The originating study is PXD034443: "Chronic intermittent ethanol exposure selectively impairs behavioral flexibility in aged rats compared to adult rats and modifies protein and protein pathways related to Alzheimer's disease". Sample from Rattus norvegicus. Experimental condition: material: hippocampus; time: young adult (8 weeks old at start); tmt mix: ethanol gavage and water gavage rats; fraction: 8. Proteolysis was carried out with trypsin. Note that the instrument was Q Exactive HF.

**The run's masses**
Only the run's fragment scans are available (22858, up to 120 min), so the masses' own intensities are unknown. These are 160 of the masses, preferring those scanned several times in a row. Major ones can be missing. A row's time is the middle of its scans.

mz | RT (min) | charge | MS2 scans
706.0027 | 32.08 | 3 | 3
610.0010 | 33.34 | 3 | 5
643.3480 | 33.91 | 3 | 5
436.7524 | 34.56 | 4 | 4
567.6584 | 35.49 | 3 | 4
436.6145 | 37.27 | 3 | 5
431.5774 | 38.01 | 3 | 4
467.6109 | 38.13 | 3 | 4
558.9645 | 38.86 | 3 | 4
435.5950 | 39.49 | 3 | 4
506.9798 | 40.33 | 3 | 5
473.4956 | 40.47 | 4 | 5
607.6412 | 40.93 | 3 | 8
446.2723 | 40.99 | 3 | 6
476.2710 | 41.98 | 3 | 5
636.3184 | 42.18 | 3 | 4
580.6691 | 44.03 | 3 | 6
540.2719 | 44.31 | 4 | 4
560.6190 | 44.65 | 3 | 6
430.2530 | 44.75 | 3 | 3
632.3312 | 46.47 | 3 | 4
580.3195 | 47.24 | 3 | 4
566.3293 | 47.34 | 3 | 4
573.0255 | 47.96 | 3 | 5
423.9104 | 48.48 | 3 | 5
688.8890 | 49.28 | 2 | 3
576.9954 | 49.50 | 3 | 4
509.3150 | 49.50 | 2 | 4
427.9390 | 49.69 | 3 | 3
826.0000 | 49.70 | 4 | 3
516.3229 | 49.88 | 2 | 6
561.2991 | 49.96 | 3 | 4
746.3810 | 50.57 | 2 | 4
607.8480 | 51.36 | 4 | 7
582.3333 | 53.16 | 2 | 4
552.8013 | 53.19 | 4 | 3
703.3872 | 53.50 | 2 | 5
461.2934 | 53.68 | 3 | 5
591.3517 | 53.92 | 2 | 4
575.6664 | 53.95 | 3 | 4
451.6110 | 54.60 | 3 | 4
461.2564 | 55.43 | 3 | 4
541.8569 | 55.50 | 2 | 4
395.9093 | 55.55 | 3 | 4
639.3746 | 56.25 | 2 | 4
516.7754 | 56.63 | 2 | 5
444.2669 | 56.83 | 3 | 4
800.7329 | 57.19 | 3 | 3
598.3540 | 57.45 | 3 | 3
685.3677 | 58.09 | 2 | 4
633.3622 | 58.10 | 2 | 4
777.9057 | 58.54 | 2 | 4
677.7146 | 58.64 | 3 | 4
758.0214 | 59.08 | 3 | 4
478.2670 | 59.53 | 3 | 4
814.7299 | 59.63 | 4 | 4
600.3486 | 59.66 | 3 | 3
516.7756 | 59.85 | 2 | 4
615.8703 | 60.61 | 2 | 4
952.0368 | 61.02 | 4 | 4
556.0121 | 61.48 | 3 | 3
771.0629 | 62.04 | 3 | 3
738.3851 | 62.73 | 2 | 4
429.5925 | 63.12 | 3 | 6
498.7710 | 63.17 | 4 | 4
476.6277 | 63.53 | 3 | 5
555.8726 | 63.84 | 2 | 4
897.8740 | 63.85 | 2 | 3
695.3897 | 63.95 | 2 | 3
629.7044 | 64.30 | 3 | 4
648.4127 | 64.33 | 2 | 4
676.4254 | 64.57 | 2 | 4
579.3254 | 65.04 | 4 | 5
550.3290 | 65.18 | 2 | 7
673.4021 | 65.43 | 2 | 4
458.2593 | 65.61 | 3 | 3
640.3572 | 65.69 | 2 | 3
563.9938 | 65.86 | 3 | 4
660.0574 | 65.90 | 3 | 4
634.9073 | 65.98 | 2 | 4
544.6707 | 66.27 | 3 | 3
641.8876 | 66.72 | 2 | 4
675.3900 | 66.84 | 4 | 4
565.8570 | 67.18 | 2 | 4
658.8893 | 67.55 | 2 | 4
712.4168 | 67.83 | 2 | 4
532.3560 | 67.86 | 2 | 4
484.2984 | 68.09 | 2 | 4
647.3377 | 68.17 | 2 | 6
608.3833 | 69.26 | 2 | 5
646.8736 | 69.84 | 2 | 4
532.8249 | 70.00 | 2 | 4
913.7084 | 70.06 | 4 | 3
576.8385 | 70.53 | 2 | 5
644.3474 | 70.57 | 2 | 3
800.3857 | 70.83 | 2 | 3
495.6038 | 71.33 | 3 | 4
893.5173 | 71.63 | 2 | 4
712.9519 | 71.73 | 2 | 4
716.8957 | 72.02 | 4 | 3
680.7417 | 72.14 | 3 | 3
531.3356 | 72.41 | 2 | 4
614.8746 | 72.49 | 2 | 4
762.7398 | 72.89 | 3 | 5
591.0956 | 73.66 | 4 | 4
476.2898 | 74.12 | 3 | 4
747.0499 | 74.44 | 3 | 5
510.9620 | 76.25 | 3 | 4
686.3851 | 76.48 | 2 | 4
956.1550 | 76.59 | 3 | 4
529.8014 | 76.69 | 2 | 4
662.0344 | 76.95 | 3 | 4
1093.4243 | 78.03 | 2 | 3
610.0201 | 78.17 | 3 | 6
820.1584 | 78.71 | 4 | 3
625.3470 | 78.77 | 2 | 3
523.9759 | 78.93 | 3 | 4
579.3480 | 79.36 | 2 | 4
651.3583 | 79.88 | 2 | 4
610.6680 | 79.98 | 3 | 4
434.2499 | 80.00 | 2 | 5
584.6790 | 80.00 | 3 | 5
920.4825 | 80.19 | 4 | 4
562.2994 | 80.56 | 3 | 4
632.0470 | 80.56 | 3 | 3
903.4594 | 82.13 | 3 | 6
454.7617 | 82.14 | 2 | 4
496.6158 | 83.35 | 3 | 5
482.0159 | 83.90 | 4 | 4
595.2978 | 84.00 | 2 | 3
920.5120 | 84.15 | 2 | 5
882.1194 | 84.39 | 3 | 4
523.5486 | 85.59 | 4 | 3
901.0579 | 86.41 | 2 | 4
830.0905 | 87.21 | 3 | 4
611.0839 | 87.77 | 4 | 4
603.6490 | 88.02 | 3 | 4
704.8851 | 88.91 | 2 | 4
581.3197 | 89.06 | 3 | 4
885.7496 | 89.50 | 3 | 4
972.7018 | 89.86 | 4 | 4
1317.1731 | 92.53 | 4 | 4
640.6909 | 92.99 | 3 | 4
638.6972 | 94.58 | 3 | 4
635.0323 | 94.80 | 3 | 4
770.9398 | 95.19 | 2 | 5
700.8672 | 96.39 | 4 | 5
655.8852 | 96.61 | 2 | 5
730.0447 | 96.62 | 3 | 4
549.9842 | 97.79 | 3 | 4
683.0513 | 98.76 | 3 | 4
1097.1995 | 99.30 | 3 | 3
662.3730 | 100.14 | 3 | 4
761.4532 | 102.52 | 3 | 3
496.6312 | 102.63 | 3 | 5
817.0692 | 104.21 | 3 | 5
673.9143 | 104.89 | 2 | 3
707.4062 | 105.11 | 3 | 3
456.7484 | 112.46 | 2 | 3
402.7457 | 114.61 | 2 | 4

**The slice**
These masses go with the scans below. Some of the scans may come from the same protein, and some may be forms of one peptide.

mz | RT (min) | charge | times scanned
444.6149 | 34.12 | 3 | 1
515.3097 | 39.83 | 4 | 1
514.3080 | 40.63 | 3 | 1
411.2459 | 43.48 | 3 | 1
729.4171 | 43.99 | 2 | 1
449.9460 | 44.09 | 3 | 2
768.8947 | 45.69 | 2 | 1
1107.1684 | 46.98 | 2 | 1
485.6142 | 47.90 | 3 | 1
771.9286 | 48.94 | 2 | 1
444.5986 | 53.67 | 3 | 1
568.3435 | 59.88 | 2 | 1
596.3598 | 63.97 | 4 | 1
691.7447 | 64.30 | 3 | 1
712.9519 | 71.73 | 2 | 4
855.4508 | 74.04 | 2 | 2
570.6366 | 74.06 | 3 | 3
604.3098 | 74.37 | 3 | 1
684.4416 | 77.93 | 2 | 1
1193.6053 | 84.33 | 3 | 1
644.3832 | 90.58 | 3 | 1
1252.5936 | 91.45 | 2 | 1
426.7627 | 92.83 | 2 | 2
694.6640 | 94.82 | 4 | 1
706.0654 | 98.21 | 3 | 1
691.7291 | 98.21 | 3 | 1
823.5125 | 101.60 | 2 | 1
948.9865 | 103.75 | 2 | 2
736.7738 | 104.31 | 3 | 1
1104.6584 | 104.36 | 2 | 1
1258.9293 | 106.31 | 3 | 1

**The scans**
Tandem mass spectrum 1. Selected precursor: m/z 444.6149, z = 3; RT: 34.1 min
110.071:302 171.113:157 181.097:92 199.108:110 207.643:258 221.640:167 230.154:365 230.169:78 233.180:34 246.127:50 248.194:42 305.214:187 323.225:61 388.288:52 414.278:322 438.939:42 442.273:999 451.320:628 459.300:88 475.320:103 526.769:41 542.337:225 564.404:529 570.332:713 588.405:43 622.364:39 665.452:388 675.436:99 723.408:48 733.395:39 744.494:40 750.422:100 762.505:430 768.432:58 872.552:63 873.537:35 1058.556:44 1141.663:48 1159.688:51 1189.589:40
Ions assigned: y1 +K(+304.21) (451.32); y2 +L (564.40); b1 +(+304.21)-H (442.27); b1^2+ (221.64); b5 (768.43); y6-H2O (872.55); y6-NH3 (873.54); b5-H2O (750.42); a1 (414.28); precursor-NH3^3+ (438.94); immonium H (110.07); cleaved tag (305.21)
Shortlist:
#1 (+304.21)-HASPALK(+304.21) (prob. 0.30)
Protein: Vps39 protein (Vps39, Q5PQS9), if the peptide is right

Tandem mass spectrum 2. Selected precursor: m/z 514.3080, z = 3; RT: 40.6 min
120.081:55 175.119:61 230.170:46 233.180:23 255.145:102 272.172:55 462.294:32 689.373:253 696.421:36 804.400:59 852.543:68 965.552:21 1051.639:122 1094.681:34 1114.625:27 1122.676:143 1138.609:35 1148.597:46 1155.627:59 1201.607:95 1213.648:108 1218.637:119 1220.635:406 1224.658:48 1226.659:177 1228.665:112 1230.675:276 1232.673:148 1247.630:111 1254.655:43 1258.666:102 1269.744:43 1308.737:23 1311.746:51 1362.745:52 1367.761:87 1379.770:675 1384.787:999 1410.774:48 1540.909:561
Ions assigned: y1 +R (175.12); y2 +P (272.17); y6 (689.37); y7 +D (804.40); b2 +(+304.21)-K(+304.21)D (852.54); b3^2+ +A (462.29); b4 +Q (1051.64); b5 +A (1122.68); b6 +F (1269.74); y2-NH3 (255.15); a5 (1094.68); precursor (1540.91); immonium F (120.08)
Shortlist:
#1 (+304.21)-K(+304.21)DAQAFPR (prob. 0.99)
Protein: Pyridine nucleotide-disulfide oxidoreductase domain-containing protein 2 (Pyroxd2, Q68FT3)

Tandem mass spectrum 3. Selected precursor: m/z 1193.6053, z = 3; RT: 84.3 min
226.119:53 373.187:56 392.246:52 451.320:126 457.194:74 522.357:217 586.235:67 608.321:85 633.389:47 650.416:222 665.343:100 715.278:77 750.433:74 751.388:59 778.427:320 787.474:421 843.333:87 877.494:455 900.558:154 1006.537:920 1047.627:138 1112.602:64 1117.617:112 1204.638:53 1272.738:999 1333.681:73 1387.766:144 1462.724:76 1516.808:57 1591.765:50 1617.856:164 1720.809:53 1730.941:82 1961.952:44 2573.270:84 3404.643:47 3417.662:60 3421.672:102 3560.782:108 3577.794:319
Ions assigned: y1 +K(+304.21) (451.32); y2 +A (522.36); y3 +Q (650.42); y4 +H (787.47); y5 +L (900.56); y6 +F (1047.63); y8 +PQ (1272.74); y9 +D (1387.77); y10 +E (1516.81); y11 +T (1617.86); y12 +L (1730.94); y19 (2573.27); b1 +(+304.21)-S (392.25); b3 +SE (608.32); b4 +G (665.34); b5 +L (778.43); b6 +V (877.49); b7 +E (1006.54); b9 +PT (1204.64); b10 +E (1333.68); b11 +E (1462.72); b12 +E (1591.77); b13 +E (1720.81); b15 +QL (1961.95); y3-NH3 (633.39); a5 (750.43); internal-PQ (226.12); internal-PQF (373.19); internal-EPTE (457.19); internal-PTEEE (586.24); internal-PTEEEE (715.28); internal-PQFLHQ (751.39)
Shortlist:
#1 (+304.21)-SSEGLVEPTEEEEQLTEDPQFLHQAK(+304.21) (prob. 0.99)
Protein: Synapse-associated protein 1 (Syap1, A6K2N4)

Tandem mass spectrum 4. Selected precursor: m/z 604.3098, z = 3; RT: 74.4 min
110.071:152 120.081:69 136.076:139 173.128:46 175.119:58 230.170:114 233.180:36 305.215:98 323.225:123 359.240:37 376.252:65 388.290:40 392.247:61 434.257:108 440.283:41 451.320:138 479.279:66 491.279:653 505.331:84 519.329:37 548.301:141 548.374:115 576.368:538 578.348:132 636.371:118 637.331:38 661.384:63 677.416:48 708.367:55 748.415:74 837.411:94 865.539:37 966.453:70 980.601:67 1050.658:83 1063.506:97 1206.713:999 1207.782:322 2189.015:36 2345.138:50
Ions assigned: y1 +R (175.12); y3 +LA (359.24); y5 +YD (637.33); y6 +A (708.37); y7 +E (837.41); y8 +E (966.45); y9 +P (1063.51); b2 +(+304.21)-QD (548.30); b3 +L (661.38); b4 +S (748.42); immonium Y (136.08); cleaved tag (305.22)
Shortlist:
#1 (+304.21)-QDLSPEEAYDLAR (prob. 0.99)
Protein: Proteasome subunit beta type-8 (Psmb8, P28064)

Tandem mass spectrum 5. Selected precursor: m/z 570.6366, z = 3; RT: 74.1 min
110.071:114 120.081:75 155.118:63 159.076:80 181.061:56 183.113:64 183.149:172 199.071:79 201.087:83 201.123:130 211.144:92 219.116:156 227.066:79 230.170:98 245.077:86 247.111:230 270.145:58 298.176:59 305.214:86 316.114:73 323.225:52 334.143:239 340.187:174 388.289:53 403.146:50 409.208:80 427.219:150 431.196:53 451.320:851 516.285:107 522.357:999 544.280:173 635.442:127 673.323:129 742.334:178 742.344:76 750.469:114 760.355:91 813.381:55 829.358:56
Ions assigned: y1 +K(+304.21) (451.32); y2 +A (522.36); y3 +L (635.44); y4 +D (750.47); b2 +M(+15.99)V (247.11); b3 +S (334.14); b4 +P (431.20); b5 +I (544.28); b6 +E (673.32); b7 +S (760.36); b2-CH4SO (183.11); b3-CH4SO (270.15); b7-H2O (742.34); b8-H2O (813.38); a2 (219.12); a5 (516.29); internal-SA (159.08); internal-PI-CO (183.15); internal-AE (201.09); internal-PI (211.14); internal-ED-H2O (227.07); internal-ED (245.08); internal-SPI (298.18); internal-AED (316.11); internal-PIE (340.19); internal-SAED (403.15); internal-SPIE (427.22); cleaved tag (305.21)
Shortlist:
#1 M(+15.99)VSPIESAEDLAK(+304.21) (prob. 0.99)
Protein: Glutamate receptor 1 (Gria1, P19490) (or a close relative)

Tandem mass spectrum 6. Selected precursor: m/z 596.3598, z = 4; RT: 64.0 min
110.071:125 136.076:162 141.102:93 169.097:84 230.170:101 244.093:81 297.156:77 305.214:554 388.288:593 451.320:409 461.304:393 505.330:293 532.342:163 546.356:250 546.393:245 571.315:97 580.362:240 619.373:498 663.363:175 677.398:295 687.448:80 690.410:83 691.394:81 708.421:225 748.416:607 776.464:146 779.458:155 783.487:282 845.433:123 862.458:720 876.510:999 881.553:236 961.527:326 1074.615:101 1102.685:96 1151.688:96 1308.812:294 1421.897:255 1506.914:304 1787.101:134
Ions assigned: y1 +K(+304.21) (451.32); y2 +E (580.36); y3 +Q (708.42); y4 +A (779.46); y5 +P (876.51); y6 +K(+304.21) (1308.81); y7 +L (1421.90); b2 +(+304.21)-SL (505.33); b3 +N (619.37); b4 +E (748.42); b5 +N (862.46); b6 +V (961.53); b7 +L (1074.62); b8 +K(+304.21) (1506.91); y3-H2O (690.41); y3-NH3 (691.39); b5-NH3 (845.43); internal-PA-CO (141.10); internal-PA (169.10); internal-NE (244.09); internal-PAQ (297.16); internal-LK(+304.21) (546.39); cleaved tag (305.21)
Shortlist:
#1 (+304.21)-SLNENVLK(+304.21)PAQEK(+304.21) (prob. 0.99)
Protein: ADP-ribosylation factor GTPase-activating protein 1 (Arfgap1, Q62848)

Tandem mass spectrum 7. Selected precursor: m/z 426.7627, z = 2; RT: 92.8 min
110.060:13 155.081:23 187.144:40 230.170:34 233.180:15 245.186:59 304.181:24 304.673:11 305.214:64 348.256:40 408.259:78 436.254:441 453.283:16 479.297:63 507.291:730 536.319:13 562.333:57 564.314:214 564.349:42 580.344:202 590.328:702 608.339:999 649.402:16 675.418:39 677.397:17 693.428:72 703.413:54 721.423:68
Ions assigned: no ion series assigned
Shortlist: no reliable match

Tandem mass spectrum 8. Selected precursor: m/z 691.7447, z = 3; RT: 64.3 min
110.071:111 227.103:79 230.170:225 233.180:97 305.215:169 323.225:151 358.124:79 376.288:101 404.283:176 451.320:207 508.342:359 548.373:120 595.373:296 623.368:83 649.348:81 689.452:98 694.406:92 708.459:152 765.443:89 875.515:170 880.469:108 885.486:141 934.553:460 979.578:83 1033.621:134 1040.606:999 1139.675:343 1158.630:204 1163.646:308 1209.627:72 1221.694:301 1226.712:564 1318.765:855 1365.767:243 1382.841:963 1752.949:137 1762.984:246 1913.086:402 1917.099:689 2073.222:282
Ions assigned: y1 +K(+304.21) (451.32); y2 +G (508.34); y3 +S (595.37); y4 +I (708.46); y6 +PE (934.55); y7 +V (1033.62); b4 (1040.61); b5 +V (1139.68); b7 +PE (1365.77); precursor (2073.22); cleaved tag (305.22)
Shortlist:
#1 (+304.21)-K(+304.21)MGDVPEISGK(+304.21) (prob. 0.99)
Protein: Upstream-binding protein 1 (Ubp1, A0A8I6GFC7)

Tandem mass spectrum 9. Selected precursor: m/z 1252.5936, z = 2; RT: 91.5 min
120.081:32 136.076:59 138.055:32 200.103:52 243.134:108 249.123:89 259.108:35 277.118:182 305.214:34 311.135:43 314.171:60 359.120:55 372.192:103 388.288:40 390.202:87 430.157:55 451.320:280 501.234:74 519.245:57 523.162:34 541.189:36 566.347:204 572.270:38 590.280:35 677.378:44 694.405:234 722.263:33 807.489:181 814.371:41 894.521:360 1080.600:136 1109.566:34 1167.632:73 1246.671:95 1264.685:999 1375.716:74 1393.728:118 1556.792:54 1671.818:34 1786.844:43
Ions assigned: y1 +K(+304.21) (451.32); y2 +D (566.35); y3 +Q (694.41); y4 +L (807.49); y5 +S (894.52); y6 +W (1080.60); y7 +S (1167.63); y8 +P (1264.69); y9 +E (1393.73); y10 +Y (1556.79); y11 +D (1671.82); y12 +D (1786.84); b2 +EF (277.12); b3 +L (390.20); b4 +E (519.25); b5 +A (590.28); y3-NH3 (677.38); y8-H2O (1246.67); y9-H2O (1375.72); b2-H2O (259.11); b3-H2O (372.19); b4-H2O (501.23); b5-H2O (572.27); a2 (249.12); internal-AQ (200.10); internal-LE (243.13); internal-LEA (314.17); internal-QDD (359.12); internal-AQDD (430.16); immonium F (120.08); immonium Y (136.08); cleaved tag (305.21)
Shortlist:
#1 EFLEAQDDYEPSWSLQDK(+304.21) (prob. 0.99)
Protein: ADP-ribosylation factor GTPase-activating protein 1 (Arfgap1, Q62848)

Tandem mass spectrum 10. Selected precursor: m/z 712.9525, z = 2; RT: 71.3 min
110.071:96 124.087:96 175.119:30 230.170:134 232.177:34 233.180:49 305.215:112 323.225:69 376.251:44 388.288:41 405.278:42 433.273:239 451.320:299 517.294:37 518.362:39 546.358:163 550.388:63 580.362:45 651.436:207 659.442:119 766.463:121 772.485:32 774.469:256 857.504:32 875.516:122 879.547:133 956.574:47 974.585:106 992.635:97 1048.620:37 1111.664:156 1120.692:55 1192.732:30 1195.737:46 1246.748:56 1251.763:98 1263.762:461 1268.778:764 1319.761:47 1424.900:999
Ions assigned: y1 +K(+304.21) (451.32); y2 +V (550.39); y3 +T (651.44); y4 +D (766.46); y5 +L (879.55); y6 +I (992.64); b1 +(+304.21)-Q (433.27); b2 +I (546.36); b3 +L (659.44); b4 +D (774.47); b5 +T (875.52); b6 +V (974.59); b5-H2O (857.50); b6-H2O (956.57); a1 (405.28); a2 (518.36); precursor (1424.90); cleaved tag (305.22)
Shortlist:
#1 (+304.21)-QILDTVK(+304.21) (prob. 0.99)
Protein: Mitofusin-1 (Mfn1, Q8R4Z9)

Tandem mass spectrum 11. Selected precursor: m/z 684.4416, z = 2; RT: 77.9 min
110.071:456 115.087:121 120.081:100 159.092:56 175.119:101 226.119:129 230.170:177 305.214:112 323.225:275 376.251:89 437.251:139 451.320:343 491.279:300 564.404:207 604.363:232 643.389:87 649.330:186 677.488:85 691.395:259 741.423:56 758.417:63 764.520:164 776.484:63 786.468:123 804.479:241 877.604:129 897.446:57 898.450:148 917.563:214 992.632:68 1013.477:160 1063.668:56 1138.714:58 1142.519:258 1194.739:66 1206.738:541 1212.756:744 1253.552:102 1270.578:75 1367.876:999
Ions assigned: y1 +K(+304.21) (451.32); y2 +I (564.40); y3 +I (677.49); y4 +S (764.52); y5 +I (877.60); y6 +D (992.63); b1 +(+304.21)-A (376.25); b2 +D (491.28); b3 +I (604.36); b4 +S (691.40); b5 +I (804.48); b6 +I (917.56); b5-H2O (786.47); a5 (776.48); precursor (1367.88); cleaved tag (305.21)
Shortlist:
#1 (+304.21)-ADISIIK(+304.21) (prob. 0.70)
#2 (+304.21)-ADLSLLK(+304.21) (prob. 0.15)
#3 (+304.21)-ADISLLK(+304.21) (prob. 0.15)
Protein: Peroxisomal ATPase PEX1 (Pex1, D3ZZB2)

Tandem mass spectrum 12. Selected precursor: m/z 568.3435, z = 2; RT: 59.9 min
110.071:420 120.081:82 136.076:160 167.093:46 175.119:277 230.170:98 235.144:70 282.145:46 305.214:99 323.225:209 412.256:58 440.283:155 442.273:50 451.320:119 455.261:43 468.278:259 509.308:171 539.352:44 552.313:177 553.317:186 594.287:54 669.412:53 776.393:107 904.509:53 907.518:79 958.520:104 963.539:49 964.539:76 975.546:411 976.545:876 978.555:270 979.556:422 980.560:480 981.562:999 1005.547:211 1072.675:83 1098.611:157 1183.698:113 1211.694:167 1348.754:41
Ions assigned: y1 +R (175.12); b1 +(+304.21)-Y (468.28); y4-NH3 (455.26); y5-NH3 (552.31); a1 (440.28); a2 (539.35); immonium Y (136.08); cleaved tag (305.21)
Shortlist:
#1 (+304.21)-YVPPSLR (prob. 0.70)
#2 (+304.21)-YVPPSIR (prob. 0.15)
Protein: Eukaryotic translation initiation factor 3 subunit G (Eif3g, Q5RK09)

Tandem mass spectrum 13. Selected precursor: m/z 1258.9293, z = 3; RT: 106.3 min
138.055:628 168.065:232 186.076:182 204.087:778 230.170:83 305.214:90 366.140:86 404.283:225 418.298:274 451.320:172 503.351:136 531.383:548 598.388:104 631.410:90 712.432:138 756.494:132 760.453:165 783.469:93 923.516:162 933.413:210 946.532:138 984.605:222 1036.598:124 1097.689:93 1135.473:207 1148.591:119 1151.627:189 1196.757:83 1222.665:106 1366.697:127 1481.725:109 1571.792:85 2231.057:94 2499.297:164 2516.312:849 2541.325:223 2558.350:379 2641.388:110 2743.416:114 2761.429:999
Ions assigned: y7 (933.41); y9 +SD (1135.47); b1 +(+304.21)-L (418.30); b2 +L (531.38); b4 +PQ (756.49); b6 +ID (984.61); b7 +I (1097.69); b8 +V (1196.76); HexNAc fragment oxonium (138.06); HexNAc-2H2O oxonium (168.07); HexNAc-H2O oxonium (186.08); HexNAc oxonium (204.09); HexHexNAc oxonium (366.14); Y0 (2558.35); Y1 (2761.43); cleaved tag (305.21)
Shortlist:
#1 (+304.21)-LLPQIDIVN(+1216.42)ISDSFEMTYR (prob. 0.90)
Protein: Glutamate receptor 1 (Gria1, P19490)

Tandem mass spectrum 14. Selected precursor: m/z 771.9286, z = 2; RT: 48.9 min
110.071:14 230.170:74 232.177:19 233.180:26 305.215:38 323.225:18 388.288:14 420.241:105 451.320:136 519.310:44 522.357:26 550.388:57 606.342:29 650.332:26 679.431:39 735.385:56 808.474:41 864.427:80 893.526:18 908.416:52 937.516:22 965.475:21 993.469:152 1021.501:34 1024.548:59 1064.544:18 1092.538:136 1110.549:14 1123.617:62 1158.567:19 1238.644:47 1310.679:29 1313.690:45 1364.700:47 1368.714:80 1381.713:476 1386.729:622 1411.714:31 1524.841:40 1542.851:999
Ions assigned: y1 +K(+304.21) (451.32); y2 +V (550.39); y3 +E (679.43); y4 +E (808.47); y5 +E (937.52); y6 +S (1024.55); y7 +V (1123.62); b1 +(+304.21)-D (420.24); b2 +V (519.31); b3 +S (606.34); b4 +E (735.39); b5 +E (864.43); b6 +E (993.47); b7 +V (1092.54); a6 (965.48); a7 (1064.54); precursor (1542.85); cleaved tag (305.22)
Shortlist:
#1 (+304.21)-DVSEEEVK(+304.21) (prob. 0.99)
Protein: Peroxisomal ATPase PEX1 (Pex1, D3ZZB2)

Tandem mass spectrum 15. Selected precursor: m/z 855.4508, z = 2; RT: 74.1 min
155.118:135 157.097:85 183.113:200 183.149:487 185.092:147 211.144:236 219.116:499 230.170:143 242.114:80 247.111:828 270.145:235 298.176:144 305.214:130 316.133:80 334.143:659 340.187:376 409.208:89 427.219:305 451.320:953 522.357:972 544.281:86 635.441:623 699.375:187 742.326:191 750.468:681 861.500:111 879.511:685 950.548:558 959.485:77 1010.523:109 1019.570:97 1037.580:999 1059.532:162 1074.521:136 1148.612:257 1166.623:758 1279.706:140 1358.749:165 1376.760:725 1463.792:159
Same neutral mass as scan 5, at another charge and at about the same time. Shared peaks include scan 5's b2, b3, b5, y1, y2, y3 and y4.
Ions assigned: y1 +K(+304.21) (451.32); y2 +A (522.36); y3 +L (635.44); y4 +D (750.47); y5 +E (879.51); y6 +A (950.55); y7 +S (1037.58); y8 +E (1166.62); y9 +I (1279.71); y10 +P (1376.76); y11 +S (1463.79); b2 +M(+15.99)V (247.11); b3 +S (334.14); b5 +PI (544.28); y5-H2O (861.50); y7-H2O (1019.57); y8-H2O (1148.61); y10-H2O (1358.75); b2-CH4SO (183.11); b3-CH4SO (270.15); b3-H2O (316.13); a2 (219.12); internal-SP-CO (157.10); internal-PI-CO (183.15); internal-SP (185.09); internal-PI (211.14); internal-SPI (298.18); internal-PIE (340.19); internal-SPIE (427.22); cleaved tag (305.21)
Shortlist:
#1 M(+15.99)VSPIESAEDLAK(+304.21) (prob. 0.99)
Protein: Glutamate receptor 1 (Gria1, P19490) (or a close relative)

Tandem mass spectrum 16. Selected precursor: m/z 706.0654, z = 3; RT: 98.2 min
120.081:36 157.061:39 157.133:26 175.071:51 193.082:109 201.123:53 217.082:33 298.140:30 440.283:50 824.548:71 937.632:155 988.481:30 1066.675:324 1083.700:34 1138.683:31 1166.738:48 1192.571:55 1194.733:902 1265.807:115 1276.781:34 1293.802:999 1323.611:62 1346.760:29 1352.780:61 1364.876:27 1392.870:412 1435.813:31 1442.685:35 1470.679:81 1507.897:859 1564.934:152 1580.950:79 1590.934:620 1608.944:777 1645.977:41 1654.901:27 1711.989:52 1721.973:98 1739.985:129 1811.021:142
Ions assigned: y2 +SS (193.08); b2 +(+304.21)-SK(+304.21) (824.55); b3 +L (937.63); b4 +E (1066.68); b5 +Q (1194.73); b6 +V (1293.80); b7 +V (1392.87); b8 +D (1507.90); b9 +T (1608.94); b10 +M (1739.99); b11 +A (1811.02); y2-H2O (175.07); b6-NH3 (1276.78); b9-H2O (1590.93); b10-H2O (1721.97); a5 (1166.74); a6 (1265.81); a7 (1364.88); a9 (1580.95); a10 (1711.99); internal-LS (201.12); internal-DT (217.08)
Shortlist:
#1 (+304.21)-SK(+304.21)LEQVVDTMALSS (prob. 0.99)
Protein: Plexin-A1 (Plxna1, A0A8I6AGW9)

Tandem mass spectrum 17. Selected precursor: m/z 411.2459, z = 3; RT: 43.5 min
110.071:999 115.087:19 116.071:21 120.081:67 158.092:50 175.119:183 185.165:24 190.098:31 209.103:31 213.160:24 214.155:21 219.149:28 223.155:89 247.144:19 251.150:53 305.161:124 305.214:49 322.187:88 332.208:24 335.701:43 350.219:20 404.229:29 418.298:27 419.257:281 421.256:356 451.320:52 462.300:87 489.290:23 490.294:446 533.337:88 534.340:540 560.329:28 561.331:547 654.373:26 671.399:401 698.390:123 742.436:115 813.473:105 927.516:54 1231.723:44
Ions assigned: y1 +R (175.12); y2 +F (322.19); y3 +V (421.26); y4 +I (534.34); y5 +H (671.40); y6 +A (742.44); y7 +A (813.47); b1 +(+304.21)-N (419.26); b2 +A (490.29); b3 +A (561.33); b4 +H (698.39); y1-NH3 (158.09); y2-NH3 (305.16); y3-NH3 (404.23); y5-NH3 (654.37); a2 (462.30); a3 (533.34); precursor (1231.72); internal-IV-CO (185.17); internal-AH (209.10); internal-IV (213.16); internal-VF-CO (219.15); internal-HI-CO (223.16); internal-VF (247.14); internal-HI (251.15); internal-HIV (350.22); immonium H (110.07); immonium F (120.08); cleaved tag (305.21)
Shortlist:
#1 (+304.21)-NAAHIVFR (prob. 0.99)
Protein: Pyridine nucleotide-disulfide oxidoreductase domain-containing protein 2 (Pyroxd2, Q68FT3)

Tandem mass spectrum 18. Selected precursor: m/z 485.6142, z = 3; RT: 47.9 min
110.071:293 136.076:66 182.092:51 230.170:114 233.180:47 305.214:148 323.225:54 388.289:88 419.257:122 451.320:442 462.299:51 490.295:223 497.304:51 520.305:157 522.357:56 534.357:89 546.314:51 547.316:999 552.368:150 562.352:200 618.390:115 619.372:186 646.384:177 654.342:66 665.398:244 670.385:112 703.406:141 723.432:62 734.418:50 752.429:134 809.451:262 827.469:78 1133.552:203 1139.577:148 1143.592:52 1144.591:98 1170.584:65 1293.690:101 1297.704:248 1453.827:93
Ions assigned: y1 +K(+304.21) (451.32); y2 +T (552.37); y4 +S(-18.01)M (752.43); y5 +G (809.45); b2 +(+304.21)-GG (419.26); b3 +A (490.30); b4 +G (547.32); b5 +V (646.38); b6 +G (703.41); y2-H2O (534.36); y3-H2O (665.40); y4-H2O (734.42); a3 (462.30); a5 (618.39); cleaved tag (305.21)
Shortlist:
#1 (+304.21)-GGAGVGS(-18.01)MTK(+304.21) (prob. 0.55)
#2 (+304.21)-GGAGVGSMT(-18.01)K(+304.21) (prob. 0.30)
Protein: Small ribosomal subunit protein eS19 (Rps19, P17074)

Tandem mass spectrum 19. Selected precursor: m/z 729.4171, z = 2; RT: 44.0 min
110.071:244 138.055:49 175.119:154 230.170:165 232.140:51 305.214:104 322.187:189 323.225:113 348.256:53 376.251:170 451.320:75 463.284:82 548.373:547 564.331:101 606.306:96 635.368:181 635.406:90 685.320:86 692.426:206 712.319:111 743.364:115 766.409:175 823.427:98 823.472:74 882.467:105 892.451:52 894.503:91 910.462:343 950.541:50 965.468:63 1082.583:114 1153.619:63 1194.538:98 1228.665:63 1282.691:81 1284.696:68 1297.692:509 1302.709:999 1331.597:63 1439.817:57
Ions assigned: y1 +K(+304.21) (451.32); y2 +P (548.37); y3 +S (635.41); y4 +G (692.43); y5 +M (823.47); y6 +A (894.50); y8 +ST (1082.58); b1 +(+304.21)-A (376.25); b2 +S (463.28); b3 +T (564.33); b4 +A (635.37); b5 +M (766.41); b6 +G (823.43); b7 +S (910.46); b7-H2O (892.45); a1 (348.26); a7 (882.47); cleaved tag (305.21)
Shortlist:
#1 (+304.21)-ASTAMGSPK(+304.21) (prob. 0.99)
Protein: a variant or close relative of Tenascin (Tnc, A0A8I6ARC1)

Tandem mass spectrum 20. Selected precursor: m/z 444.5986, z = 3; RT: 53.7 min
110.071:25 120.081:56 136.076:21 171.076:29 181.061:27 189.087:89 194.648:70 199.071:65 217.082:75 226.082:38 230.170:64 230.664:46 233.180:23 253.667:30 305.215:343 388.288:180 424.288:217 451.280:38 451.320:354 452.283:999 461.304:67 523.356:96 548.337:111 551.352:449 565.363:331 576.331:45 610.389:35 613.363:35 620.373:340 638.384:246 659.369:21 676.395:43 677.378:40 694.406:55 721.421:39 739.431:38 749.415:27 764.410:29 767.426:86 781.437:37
Ions assigned: y1 +K(+304.21) (451.32); y4 +GDA (694.41); b1 +(+304.21)-F (452.28); b3 +SV (638.38); y4-H2O (676.40); y4-NH3 (677.38); b3-H2O (620.37); a1 (424.29); a3 (610.39); immonium F (120.08); cleaved tag (305.22)
Shortlist:
#1 (+304.21)-FSVGDAK(+304.21) (prob. 0.50)
#2 (+304.21)-FVSGDAK(+304.21) (prob. 0.25)
Protein: Tenascin (Tnc, A0A8I6ARC1), if the peptide is right

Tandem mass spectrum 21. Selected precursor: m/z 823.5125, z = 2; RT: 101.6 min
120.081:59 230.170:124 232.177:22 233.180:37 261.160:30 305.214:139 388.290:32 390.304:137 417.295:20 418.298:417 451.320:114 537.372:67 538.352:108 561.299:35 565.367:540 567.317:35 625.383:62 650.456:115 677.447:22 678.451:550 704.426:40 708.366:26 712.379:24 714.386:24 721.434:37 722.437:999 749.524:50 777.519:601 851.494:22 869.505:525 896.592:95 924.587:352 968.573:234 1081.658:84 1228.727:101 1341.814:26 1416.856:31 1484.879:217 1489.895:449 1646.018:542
Ions assigned: y1 +K(+304.21) (451.32); y2 +S (538.35); y3 +S (625.38); y4 +P (722.44); y5 +F (869.51); y6 +V (968.57); y7 +I (1081.66); y8 +F (1228.73); b1 +(+304.21)-L (418.30); b2 +F (565.37); b3 +I (678.45); b4 +V (777.52); b5 +F (924.59); y4-H2O (704.43); y5-H2O (851.49); a1 (390.30); a2 (537.37); a3 (650.46); a4 (749.52); a5 (896.59); precursor (1646.02); internal-FI (261.16); immonium F (120.08); cleaved tag (305.21)
Shortlist:
#1 (+304.21)-LFIVFPSSK(+304.21) (prob. 0.99)
Protein: Hemoglobin alpha, adult chain 3 (Hba-a1, A0A0A0MP82) (or a close relative)

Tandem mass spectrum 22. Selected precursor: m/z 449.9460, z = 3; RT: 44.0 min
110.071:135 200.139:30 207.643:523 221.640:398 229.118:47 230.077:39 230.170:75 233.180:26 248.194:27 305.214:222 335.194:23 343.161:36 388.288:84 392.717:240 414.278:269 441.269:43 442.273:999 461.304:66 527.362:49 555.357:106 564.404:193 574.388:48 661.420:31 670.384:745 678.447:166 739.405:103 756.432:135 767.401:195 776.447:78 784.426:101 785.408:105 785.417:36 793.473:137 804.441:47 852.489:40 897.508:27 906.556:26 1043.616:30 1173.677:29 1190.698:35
Ions assigned: no ion series assigned
Shortlist: none found

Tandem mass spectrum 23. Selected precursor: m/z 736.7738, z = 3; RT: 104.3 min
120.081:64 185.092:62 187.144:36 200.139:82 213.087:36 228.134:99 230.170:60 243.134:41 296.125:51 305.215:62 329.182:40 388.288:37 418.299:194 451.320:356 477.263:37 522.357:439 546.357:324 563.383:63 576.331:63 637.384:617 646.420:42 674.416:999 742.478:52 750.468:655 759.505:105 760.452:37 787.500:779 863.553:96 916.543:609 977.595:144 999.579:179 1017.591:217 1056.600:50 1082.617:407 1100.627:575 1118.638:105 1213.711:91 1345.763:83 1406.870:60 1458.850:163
Ions assigned: y1 +K(+304.21) (451.32); y2 +A (522.36); y3 +D (637.38); y4 +L (750.47); y5 +I (863.55); y6 +N (977.60); b1 +(+304.21)-I (418.30); b2 +Q (546.36); b3 +Q (674.42); b4 +I (787.50); b5 +E (916.54); b6 +T (1017.59); b7 +T (1118.64); b9 +LN (1345.76); b10 +I (1458.85); b6-H2O (999.58); b7-H2O (1100.63); b8-H2O (1213.71); a3 (646.42); a4 (759.51); internal-LN-CO (200.14); internal-LN (228.13); internal-IE (243.13); internal-TLN (329.18); cleaved tag (305.22)
Shortlist:
#1 (+304.21)-IQQIETTLNILDAK(+304.21) (prob. 0.99)
Protein: WASH complex subunit 3 (Washc3, D3ZKX1)

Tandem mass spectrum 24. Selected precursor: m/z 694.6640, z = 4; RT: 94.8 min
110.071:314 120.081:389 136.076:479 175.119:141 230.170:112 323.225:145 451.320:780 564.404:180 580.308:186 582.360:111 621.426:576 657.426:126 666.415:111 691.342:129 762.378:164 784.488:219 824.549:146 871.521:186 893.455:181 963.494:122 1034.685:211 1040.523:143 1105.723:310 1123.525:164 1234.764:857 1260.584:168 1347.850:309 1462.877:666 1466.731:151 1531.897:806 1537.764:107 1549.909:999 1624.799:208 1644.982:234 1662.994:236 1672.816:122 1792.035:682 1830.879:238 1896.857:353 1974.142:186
Ions assigned: y1 +K(+304.21) (451.32); y2 +I (564.40); y3 +G (621.43); y4 +Y (784.49); y5 +S (871.52); b2 +(+304.21)-SK(+304.21) (824.55); b4 +PL (1034.69); b5 +A (1105.72); b6 +E (1234.76); b7 +I (1347.85); b8 +D (1462.88); b9 +S (1549.91); b10 +I (1662.99); b11 +E (1792.04); b9-H2O (1531.90); b10-H2O (1644.98); b13-H2O (1974.14); immonium Y (136.08)
Shortlist:
#1 (+304.21)-SK(+304.21)PLAEIDSIELSYGIK(+304.21) (prob. 0.99)
Protein: Tenascin (Tnc, A0A8I6ARC1)

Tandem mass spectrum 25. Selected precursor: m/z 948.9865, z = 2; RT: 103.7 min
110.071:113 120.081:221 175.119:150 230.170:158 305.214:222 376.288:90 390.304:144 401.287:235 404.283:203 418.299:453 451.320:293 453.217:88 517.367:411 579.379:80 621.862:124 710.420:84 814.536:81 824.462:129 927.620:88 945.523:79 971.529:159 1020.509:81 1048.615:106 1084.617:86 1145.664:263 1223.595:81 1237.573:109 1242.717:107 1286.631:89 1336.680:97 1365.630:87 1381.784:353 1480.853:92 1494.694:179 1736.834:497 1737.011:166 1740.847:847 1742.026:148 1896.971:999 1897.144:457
Ions assigned: y1 +R (175.12); y3 +IL (401.29); y10 (1237.57); y11 +Q (1365.63); b1 +(+304.21)-V (404.28); b6 (1020.51); a1 (376.29); precursor (1896.97); cleaved tag (305.21)
Shortlist:
#1 (+304.21)-VQQAC(+57.02)EMVMDILR (prob. 0.90)
Protein: Far upstream element-binding protein 2 (Khsrp, Q99PF5)

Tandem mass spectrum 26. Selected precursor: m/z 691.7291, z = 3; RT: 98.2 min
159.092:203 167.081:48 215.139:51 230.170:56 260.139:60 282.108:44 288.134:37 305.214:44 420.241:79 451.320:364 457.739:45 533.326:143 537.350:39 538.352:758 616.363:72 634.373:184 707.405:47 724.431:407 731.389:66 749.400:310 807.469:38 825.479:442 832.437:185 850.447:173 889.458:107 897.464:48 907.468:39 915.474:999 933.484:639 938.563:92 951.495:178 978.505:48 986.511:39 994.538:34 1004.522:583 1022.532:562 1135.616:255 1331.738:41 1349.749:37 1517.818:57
Ions assigned: y1 +K(+304.21) (451.32); y2 +S (538.35); y3 +W (724.43); y4 +T (825.48); y5 +I (938.56); b1 +(+304.21)-D (420.24); b2 +I (533.33); b3 +T (634.37); b4 +D (749.40); b5 +T (850.45); b6 +T (951.50); b7 +A (1022.53); b8 +L (1135.62); b10 +IT (1349.75); y3-NH3 (707.41); y4-H2O (807.47); b3-H2O (616.36); b4-H2O (731.39); b5-H2O (832.44); b6-H2O (933.48); b7-H2O (1004.52); b10-H2O (1331.74); b11-H2O (1517.82); a7 (994.54); internal-IT (215.14); internal-TW-CO (260.14); internal-TW (288.13); immonium W (159.09); cleaved tag (305.21)
Shortlist:
#1 (+304.21)-DITDTTALITWSK(+304.21) (prob. 0.99)
Protein: Tenascin (Tnc, A0A8I6ARC1)

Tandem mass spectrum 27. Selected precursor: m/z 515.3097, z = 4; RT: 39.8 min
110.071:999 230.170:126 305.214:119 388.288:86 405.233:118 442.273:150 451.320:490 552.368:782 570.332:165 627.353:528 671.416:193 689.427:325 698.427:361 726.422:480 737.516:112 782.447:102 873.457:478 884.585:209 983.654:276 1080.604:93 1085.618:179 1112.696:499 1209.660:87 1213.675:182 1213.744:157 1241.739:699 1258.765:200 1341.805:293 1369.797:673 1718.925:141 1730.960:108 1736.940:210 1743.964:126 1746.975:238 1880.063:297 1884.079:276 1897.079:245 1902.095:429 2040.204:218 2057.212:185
Ions assigned: y1 +K(+304.21) (451.32); y2 +T (552.37); y3 +H (689.43); b1 +(+304.21)-K(+304.21) (737.52); b2 +F (884.59); b3 +V (983.65); b4 +E (1112.70); b5 +E (1241.74); b6 +Q (1369.80); y3-H2O (671.42); a5 (1213.74); a6 (1341.81); immonium H (110.07); cleaved tag (305.21)
Shortlist:
#1 (+304.21)-K(+304.21)FVEEQHTK(+304.21) (prob. 0.99)
Protein: Synapse-associated protein 1 (Syap1, A6K2N4)

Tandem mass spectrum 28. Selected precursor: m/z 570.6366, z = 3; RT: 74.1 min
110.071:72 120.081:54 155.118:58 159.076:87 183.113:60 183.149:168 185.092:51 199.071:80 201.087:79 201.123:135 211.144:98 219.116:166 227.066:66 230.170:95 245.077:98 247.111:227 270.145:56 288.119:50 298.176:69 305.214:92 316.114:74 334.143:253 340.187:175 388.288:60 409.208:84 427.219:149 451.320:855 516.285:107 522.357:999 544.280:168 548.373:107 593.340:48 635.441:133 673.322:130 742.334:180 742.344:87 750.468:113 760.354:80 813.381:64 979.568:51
The same precursor as scan 5 and at about the same time. Recurring here: that scan's b3, b5, b6, b7, y1, y2, y3 and y4.
Ions assigned: y1 +K(+304.21) (451.32); y2 +A (522.36); y3 +L (635.44); y4 +D (750.47); b2 +M(+15.99)V (247.11); b3 +S (334.14); b5 +PI (544.28); b6 +E (673.32); b7 +S (760.35); b2-CH4SO (183.11); b3-CH4SO (270.15); b7-H2O (742.34); b8-H2O (813.38); a2 (219.12); a5 (516.29); internal-SA (159.08); internal-PI-CO (183.15); internal-SP (185.09); internal-AE (201.09); internal-PI (211.14); internal-ED-H2O (227.07); internal-ED (245.08); internal-ESA (288.12); internal-SPI (298.18); internal-AED (316.11); internal-PIE (340.19); internal-SPIE (427.22); cleaved tag (305.21)
Shortlist:
#1 M(+15.99)VSPIESAEDLAK(+304.21) (prob. 0.99)
Protein: Glutamate receptor 1 (Gria1, P19490) (or a close relative)

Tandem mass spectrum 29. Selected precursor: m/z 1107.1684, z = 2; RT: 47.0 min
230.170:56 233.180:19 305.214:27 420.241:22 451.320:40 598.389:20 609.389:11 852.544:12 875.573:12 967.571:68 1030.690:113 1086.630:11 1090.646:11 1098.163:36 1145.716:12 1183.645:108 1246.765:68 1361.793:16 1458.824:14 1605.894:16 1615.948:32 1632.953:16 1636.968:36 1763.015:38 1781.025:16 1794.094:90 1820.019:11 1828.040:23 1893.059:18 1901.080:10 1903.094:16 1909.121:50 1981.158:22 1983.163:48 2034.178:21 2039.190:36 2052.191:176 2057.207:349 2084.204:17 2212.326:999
Ions assigned: y1 +K(+304.21) (451.32); y2 +F (598.39); y3 +K(+304.21) (1030.69); y4 +D (1145.72); y5 +T (1246.77); y6 +D (1361.79); y7 +K(+304.21) (1794.09); b1 +(+304.21)-D (420.24); b2 +K(+304.21) (852.54); b3 +D (967.57); b5 +TD (1183.65); b6 +K(+304.21) (1615.95); b7 +F (1763.02); precursor-H2O^2+ (1098.16); cleaved tag (305.21)
Shortlist:
#1 (+304.21)-DK(+304.21)DTDK(+304.21)FK(+304.21) (prob. 0.99)
Protein: Eukaryotic translation initiation factor 4H (Eif4h, Q5XI72)

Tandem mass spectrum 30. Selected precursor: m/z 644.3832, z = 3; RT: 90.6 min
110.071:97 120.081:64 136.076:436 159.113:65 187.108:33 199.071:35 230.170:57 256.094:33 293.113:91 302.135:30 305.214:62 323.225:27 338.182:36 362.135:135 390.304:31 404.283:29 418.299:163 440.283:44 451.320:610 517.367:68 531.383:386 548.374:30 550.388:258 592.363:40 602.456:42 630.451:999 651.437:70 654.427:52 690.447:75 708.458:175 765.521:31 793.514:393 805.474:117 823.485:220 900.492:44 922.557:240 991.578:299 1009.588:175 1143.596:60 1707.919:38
Ions assigned: y1 +K(+304.21) (451.32); y2 +V (550.39); y3 +T (651.44); y4 +G (708.46); y5 +D (823.49); b1 +(+304.21)-L (418.30); b2 +L (531.38); b3 +V (630.45); b4 +Y (793.51); b5 +E (922.56); b6 +S (1009.59); y4-H2O (690.45); y5-H2O (805.47); b6-H2O (991.58); a1 (390.30); a3 (602.46); a4 (765.52); internal-SV-CO (159.11); internal-SV (187.11); internal-YE (293.11); internal-SVD (302.14); immonium Y (136.08); cleaved tag (305.21)
Shortlist:
#1 (+304.21)-LLVYESVDGTVK(+304.21) (prob. 0.99)
Protein: Tenascin (Tnc, A0A8I6ARC1)

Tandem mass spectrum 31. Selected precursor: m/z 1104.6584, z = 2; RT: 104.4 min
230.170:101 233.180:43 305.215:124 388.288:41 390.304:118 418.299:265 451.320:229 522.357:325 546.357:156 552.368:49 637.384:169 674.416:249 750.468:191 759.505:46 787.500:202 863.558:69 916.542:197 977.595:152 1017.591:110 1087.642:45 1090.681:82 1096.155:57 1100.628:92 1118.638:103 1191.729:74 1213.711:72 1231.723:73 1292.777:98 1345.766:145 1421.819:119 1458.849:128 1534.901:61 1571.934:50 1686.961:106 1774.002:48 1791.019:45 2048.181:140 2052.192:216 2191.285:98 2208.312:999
The same neutral mass as scan 23, at another charge and at about the same time. Shared peaks include scan 23's b9, b10, y1, y2, y3, y4, y5 and y6.
Ions assigned: y1 +K(+304.21) (451.32); y2 +A (522.36); y3 +D (637.38); y4 +L (750.47); y5 +I (863.56); y6 +N (977.60); y7 +L (1090.68); y8 +T (1191.73); y9 +T (1292.78); y10 +E (1421.82); y11 +I (1534.90); y13 +QQ (1791.02); b1 +(+304.21)-I (418.30); b2 +Q (546.36); b3 +Q (674.42); b4 +I (787.50); b5 +E (916.54); b6 +T (1017.59); b7 +T (1118.64); b8 +L (1231.72); b9 +N (1345.77); b10 +I (1458.85); b11 +L (1571.93); b12 +D (1686.96); y13-NH3 (1774.00); b7-H2O (1100.63); b8-H2O (1213.71); a1 (390.30); a4 (759.51); precursor-NH3^2+ (1096.16); precursor (2208.31); cleaved tag (305.22)
Shortlist:
#1 (+304.21)-IQQIETTLNILDAK(+304.21) (prob. 0.99)
Protein: WASH complex subunit 3 (Washc3, D3ZKX1)

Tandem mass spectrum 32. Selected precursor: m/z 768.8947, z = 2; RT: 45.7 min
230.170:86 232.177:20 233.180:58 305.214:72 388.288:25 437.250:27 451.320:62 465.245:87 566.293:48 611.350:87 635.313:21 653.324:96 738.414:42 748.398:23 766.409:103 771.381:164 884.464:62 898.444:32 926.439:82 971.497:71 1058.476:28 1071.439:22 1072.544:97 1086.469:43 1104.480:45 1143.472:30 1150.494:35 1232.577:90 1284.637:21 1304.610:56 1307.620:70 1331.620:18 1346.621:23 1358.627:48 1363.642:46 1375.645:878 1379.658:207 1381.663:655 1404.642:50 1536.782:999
Ions assigned: y1 +K(+304.21) (451.32); y2 +C(+57.02) (611.35); y3 +C(+57.02) (771.38); y4 +L (884.46); y5 +S (971.50); y6 +T (1072.54); b1 +(+304.21)-C(+57.02) (465.25); b2 +T (566.29); b3 +S (653.32); b4 +L (766.41); b5 +C(+57.02) (926.44); b6 +C(+57.02) (1086.47); b3-H2O (635.31); b4-H2O (748.40); a1 (437.25); a4 (738.41); a5 (898.44); a6 (1058.48); precursor (1536.78); cleaved tag (305.21)
Shortlist:
#1 (+304.21)-C(+57.02)TSLC(+57.02)C(+57.02)K(+304.21) (prob. 0.99)
Protein: Protein cereblon (Crbn, Q56AP7)

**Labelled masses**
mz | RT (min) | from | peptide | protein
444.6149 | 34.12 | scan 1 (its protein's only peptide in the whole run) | (+304.21)-HASPALK(+304.21) (only a guess) | Vps39, if the peptide is right (rests on one peptide)
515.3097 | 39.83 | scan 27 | (+304.21)-K(+304.21)FVEEQHTK(+304.21) | Syap1
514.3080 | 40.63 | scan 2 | (+304.21)-K(+304.21)DAQAFPR | Pyroxd2
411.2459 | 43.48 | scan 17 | (+304.21)-NAAHIVFR | Pyroxd2
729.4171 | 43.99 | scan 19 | (+304.21)-ASTAMGSPK(+304.21) | a variant or close relative of Tnc
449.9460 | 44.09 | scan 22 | unknown | -
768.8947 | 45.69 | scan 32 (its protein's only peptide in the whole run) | (+304.21)-C(+57.02)TSLC(+57.02)C(+57.02)K(+304.21) | Crbn (rests on one peptide)
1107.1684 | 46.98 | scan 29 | (+304.21)-DK(+304.21)DTDK(+304.21)FK(+304.21) | Eif4h
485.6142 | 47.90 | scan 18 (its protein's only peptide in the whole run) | (+304.21)-GGAGVGS(-18.01)MTK(+304.21) (site uncertain) | Rps19 (rests on one peptide)
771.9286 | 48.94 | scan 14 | (+304.21)-DVSEEEVK(+304.21) | Pex1
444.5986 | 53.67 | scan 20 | (+304.21)-FSVGDAK(+304.21) (uncertain) | Tnc, if the peptide is right
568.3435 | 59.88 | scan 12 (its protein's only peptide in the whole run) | (+304.21)-YVPPSLR (I or L uncertain) | Eif3g (rests on one peptide)
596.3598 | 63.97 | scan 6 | (+304.21)-SLNENVLK(+304.21)PAQEK(+304.21) | Arfgap1
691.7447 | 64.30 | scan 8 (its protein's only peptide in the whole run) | (+304.21)-K(+304.21)MGDVPEISGK(+304.21) | Ubp1 (rests on one peptide)
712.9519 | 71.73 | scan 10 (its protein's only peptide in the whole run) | (+304.21)-QILDTVK(+304.21) | Mfn1 (rests on one peptide)
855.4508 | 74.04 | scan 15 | M(+15.99)VSPIESAEDLAK(+304.21) | Gria1 (or a close relative)
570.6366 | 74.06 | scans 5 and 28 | M(+15.99)VSPIESAEDLAK(+304.21) | Gria1 (or a close relative)
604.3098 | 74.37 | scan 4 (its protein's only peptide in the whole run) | (+304.21)-QDLSPEEAYDLAR | Psmb8 (rests on one peptide)
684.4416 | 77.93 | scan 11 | (+304.21)-ADISIIK(+304.21) (I or L uncertain) | Pex1
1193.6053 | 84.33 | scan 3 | (+304.21)-SSEGLVEPTEEEEQLTEDPQFLHQAK(+304.21) | Syap1
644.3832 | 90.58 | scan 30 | (+304.21)-LLVYESVDGTVK(+304.21) | Tnc
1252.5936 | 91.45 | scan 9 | EFLEAQDDYEPSWSLQDK(+304.21) | Arfgap1
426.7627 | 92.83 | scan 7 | unknown | -
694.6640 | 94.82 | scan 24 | (+304.21)-SK(+304.21)PLAEIDSIELSYGIK(+304.21) | Tnc
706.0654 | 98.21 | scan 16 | (+304.21)-SK(+304.21)LEQVVDTMALSS | Plxna1
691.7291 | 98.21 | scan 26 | (+304.21)-DITDTTALITWSK(+304.21) | Tnc
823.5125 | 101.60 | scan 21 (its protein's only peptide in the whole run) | (+304.21)-LFIVFPSSK(+304.21) | Hba-a1 (or a close relative) (rests on one peptide)
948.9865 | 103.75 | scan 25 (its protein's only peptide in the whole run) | (+304.21)-VQQAC(+57.02)EMVMDILR | Khsrp (rests on one peptide)
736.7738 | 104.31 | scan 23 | (+304.21)-IQQIETTLNILDAK(+304.21) | Washc3
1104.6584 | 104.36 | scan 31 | (+304.21)-IQQIETTLNILDAK(+304.21) | Washc3
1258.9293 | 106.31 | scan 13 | (+304.21)-LLPQIDIVN(+1216.42)ISDSFEMTYR | Gria1

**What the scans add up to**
- Scans 2 and 17: 2 peptides of Pyridine nucleotide-disulfide oxidoreductase domain-containing protein 2 (Pyroxd2, Q68FT3). These scans cover residues 154-161 and 569-576 of its 581 residues.
- Scans 3 and 27: 2 peptides of Synapse-associated protein 1 (Syap1, A6K2N4). These scans cover residues 39-64 and 119-127 of its 360 residues.
- Scans 5, 13, 15 and 28: 2 peptides of Glutamate receptor 1 (Gria1, P19490). These scans cover residues 55-73 and 643-655 of its 907 residues. 1 of the peptides could also come from a close relative.
- Scans 6 and 9: 2 peptides of ADP-ribosylation factor GTPase-activating protein 1 (Arfgap1, Q62848). These scans cover residues 85-102 and 246-258 of its 415 residues.
- Scans 11 and 14: 2 peptides of Peroxisomal ATPase PEX1 (Pex1, D3ZZB2). These scans cover residues 455-462 and 1198-1204 of its 1292 residues.
- Scans 19, 24, 26 and 30: 4 peptides of Tenascin (Tnc, A0A8I6ARC1) or of its close relatives. Scan 20 may belong here too.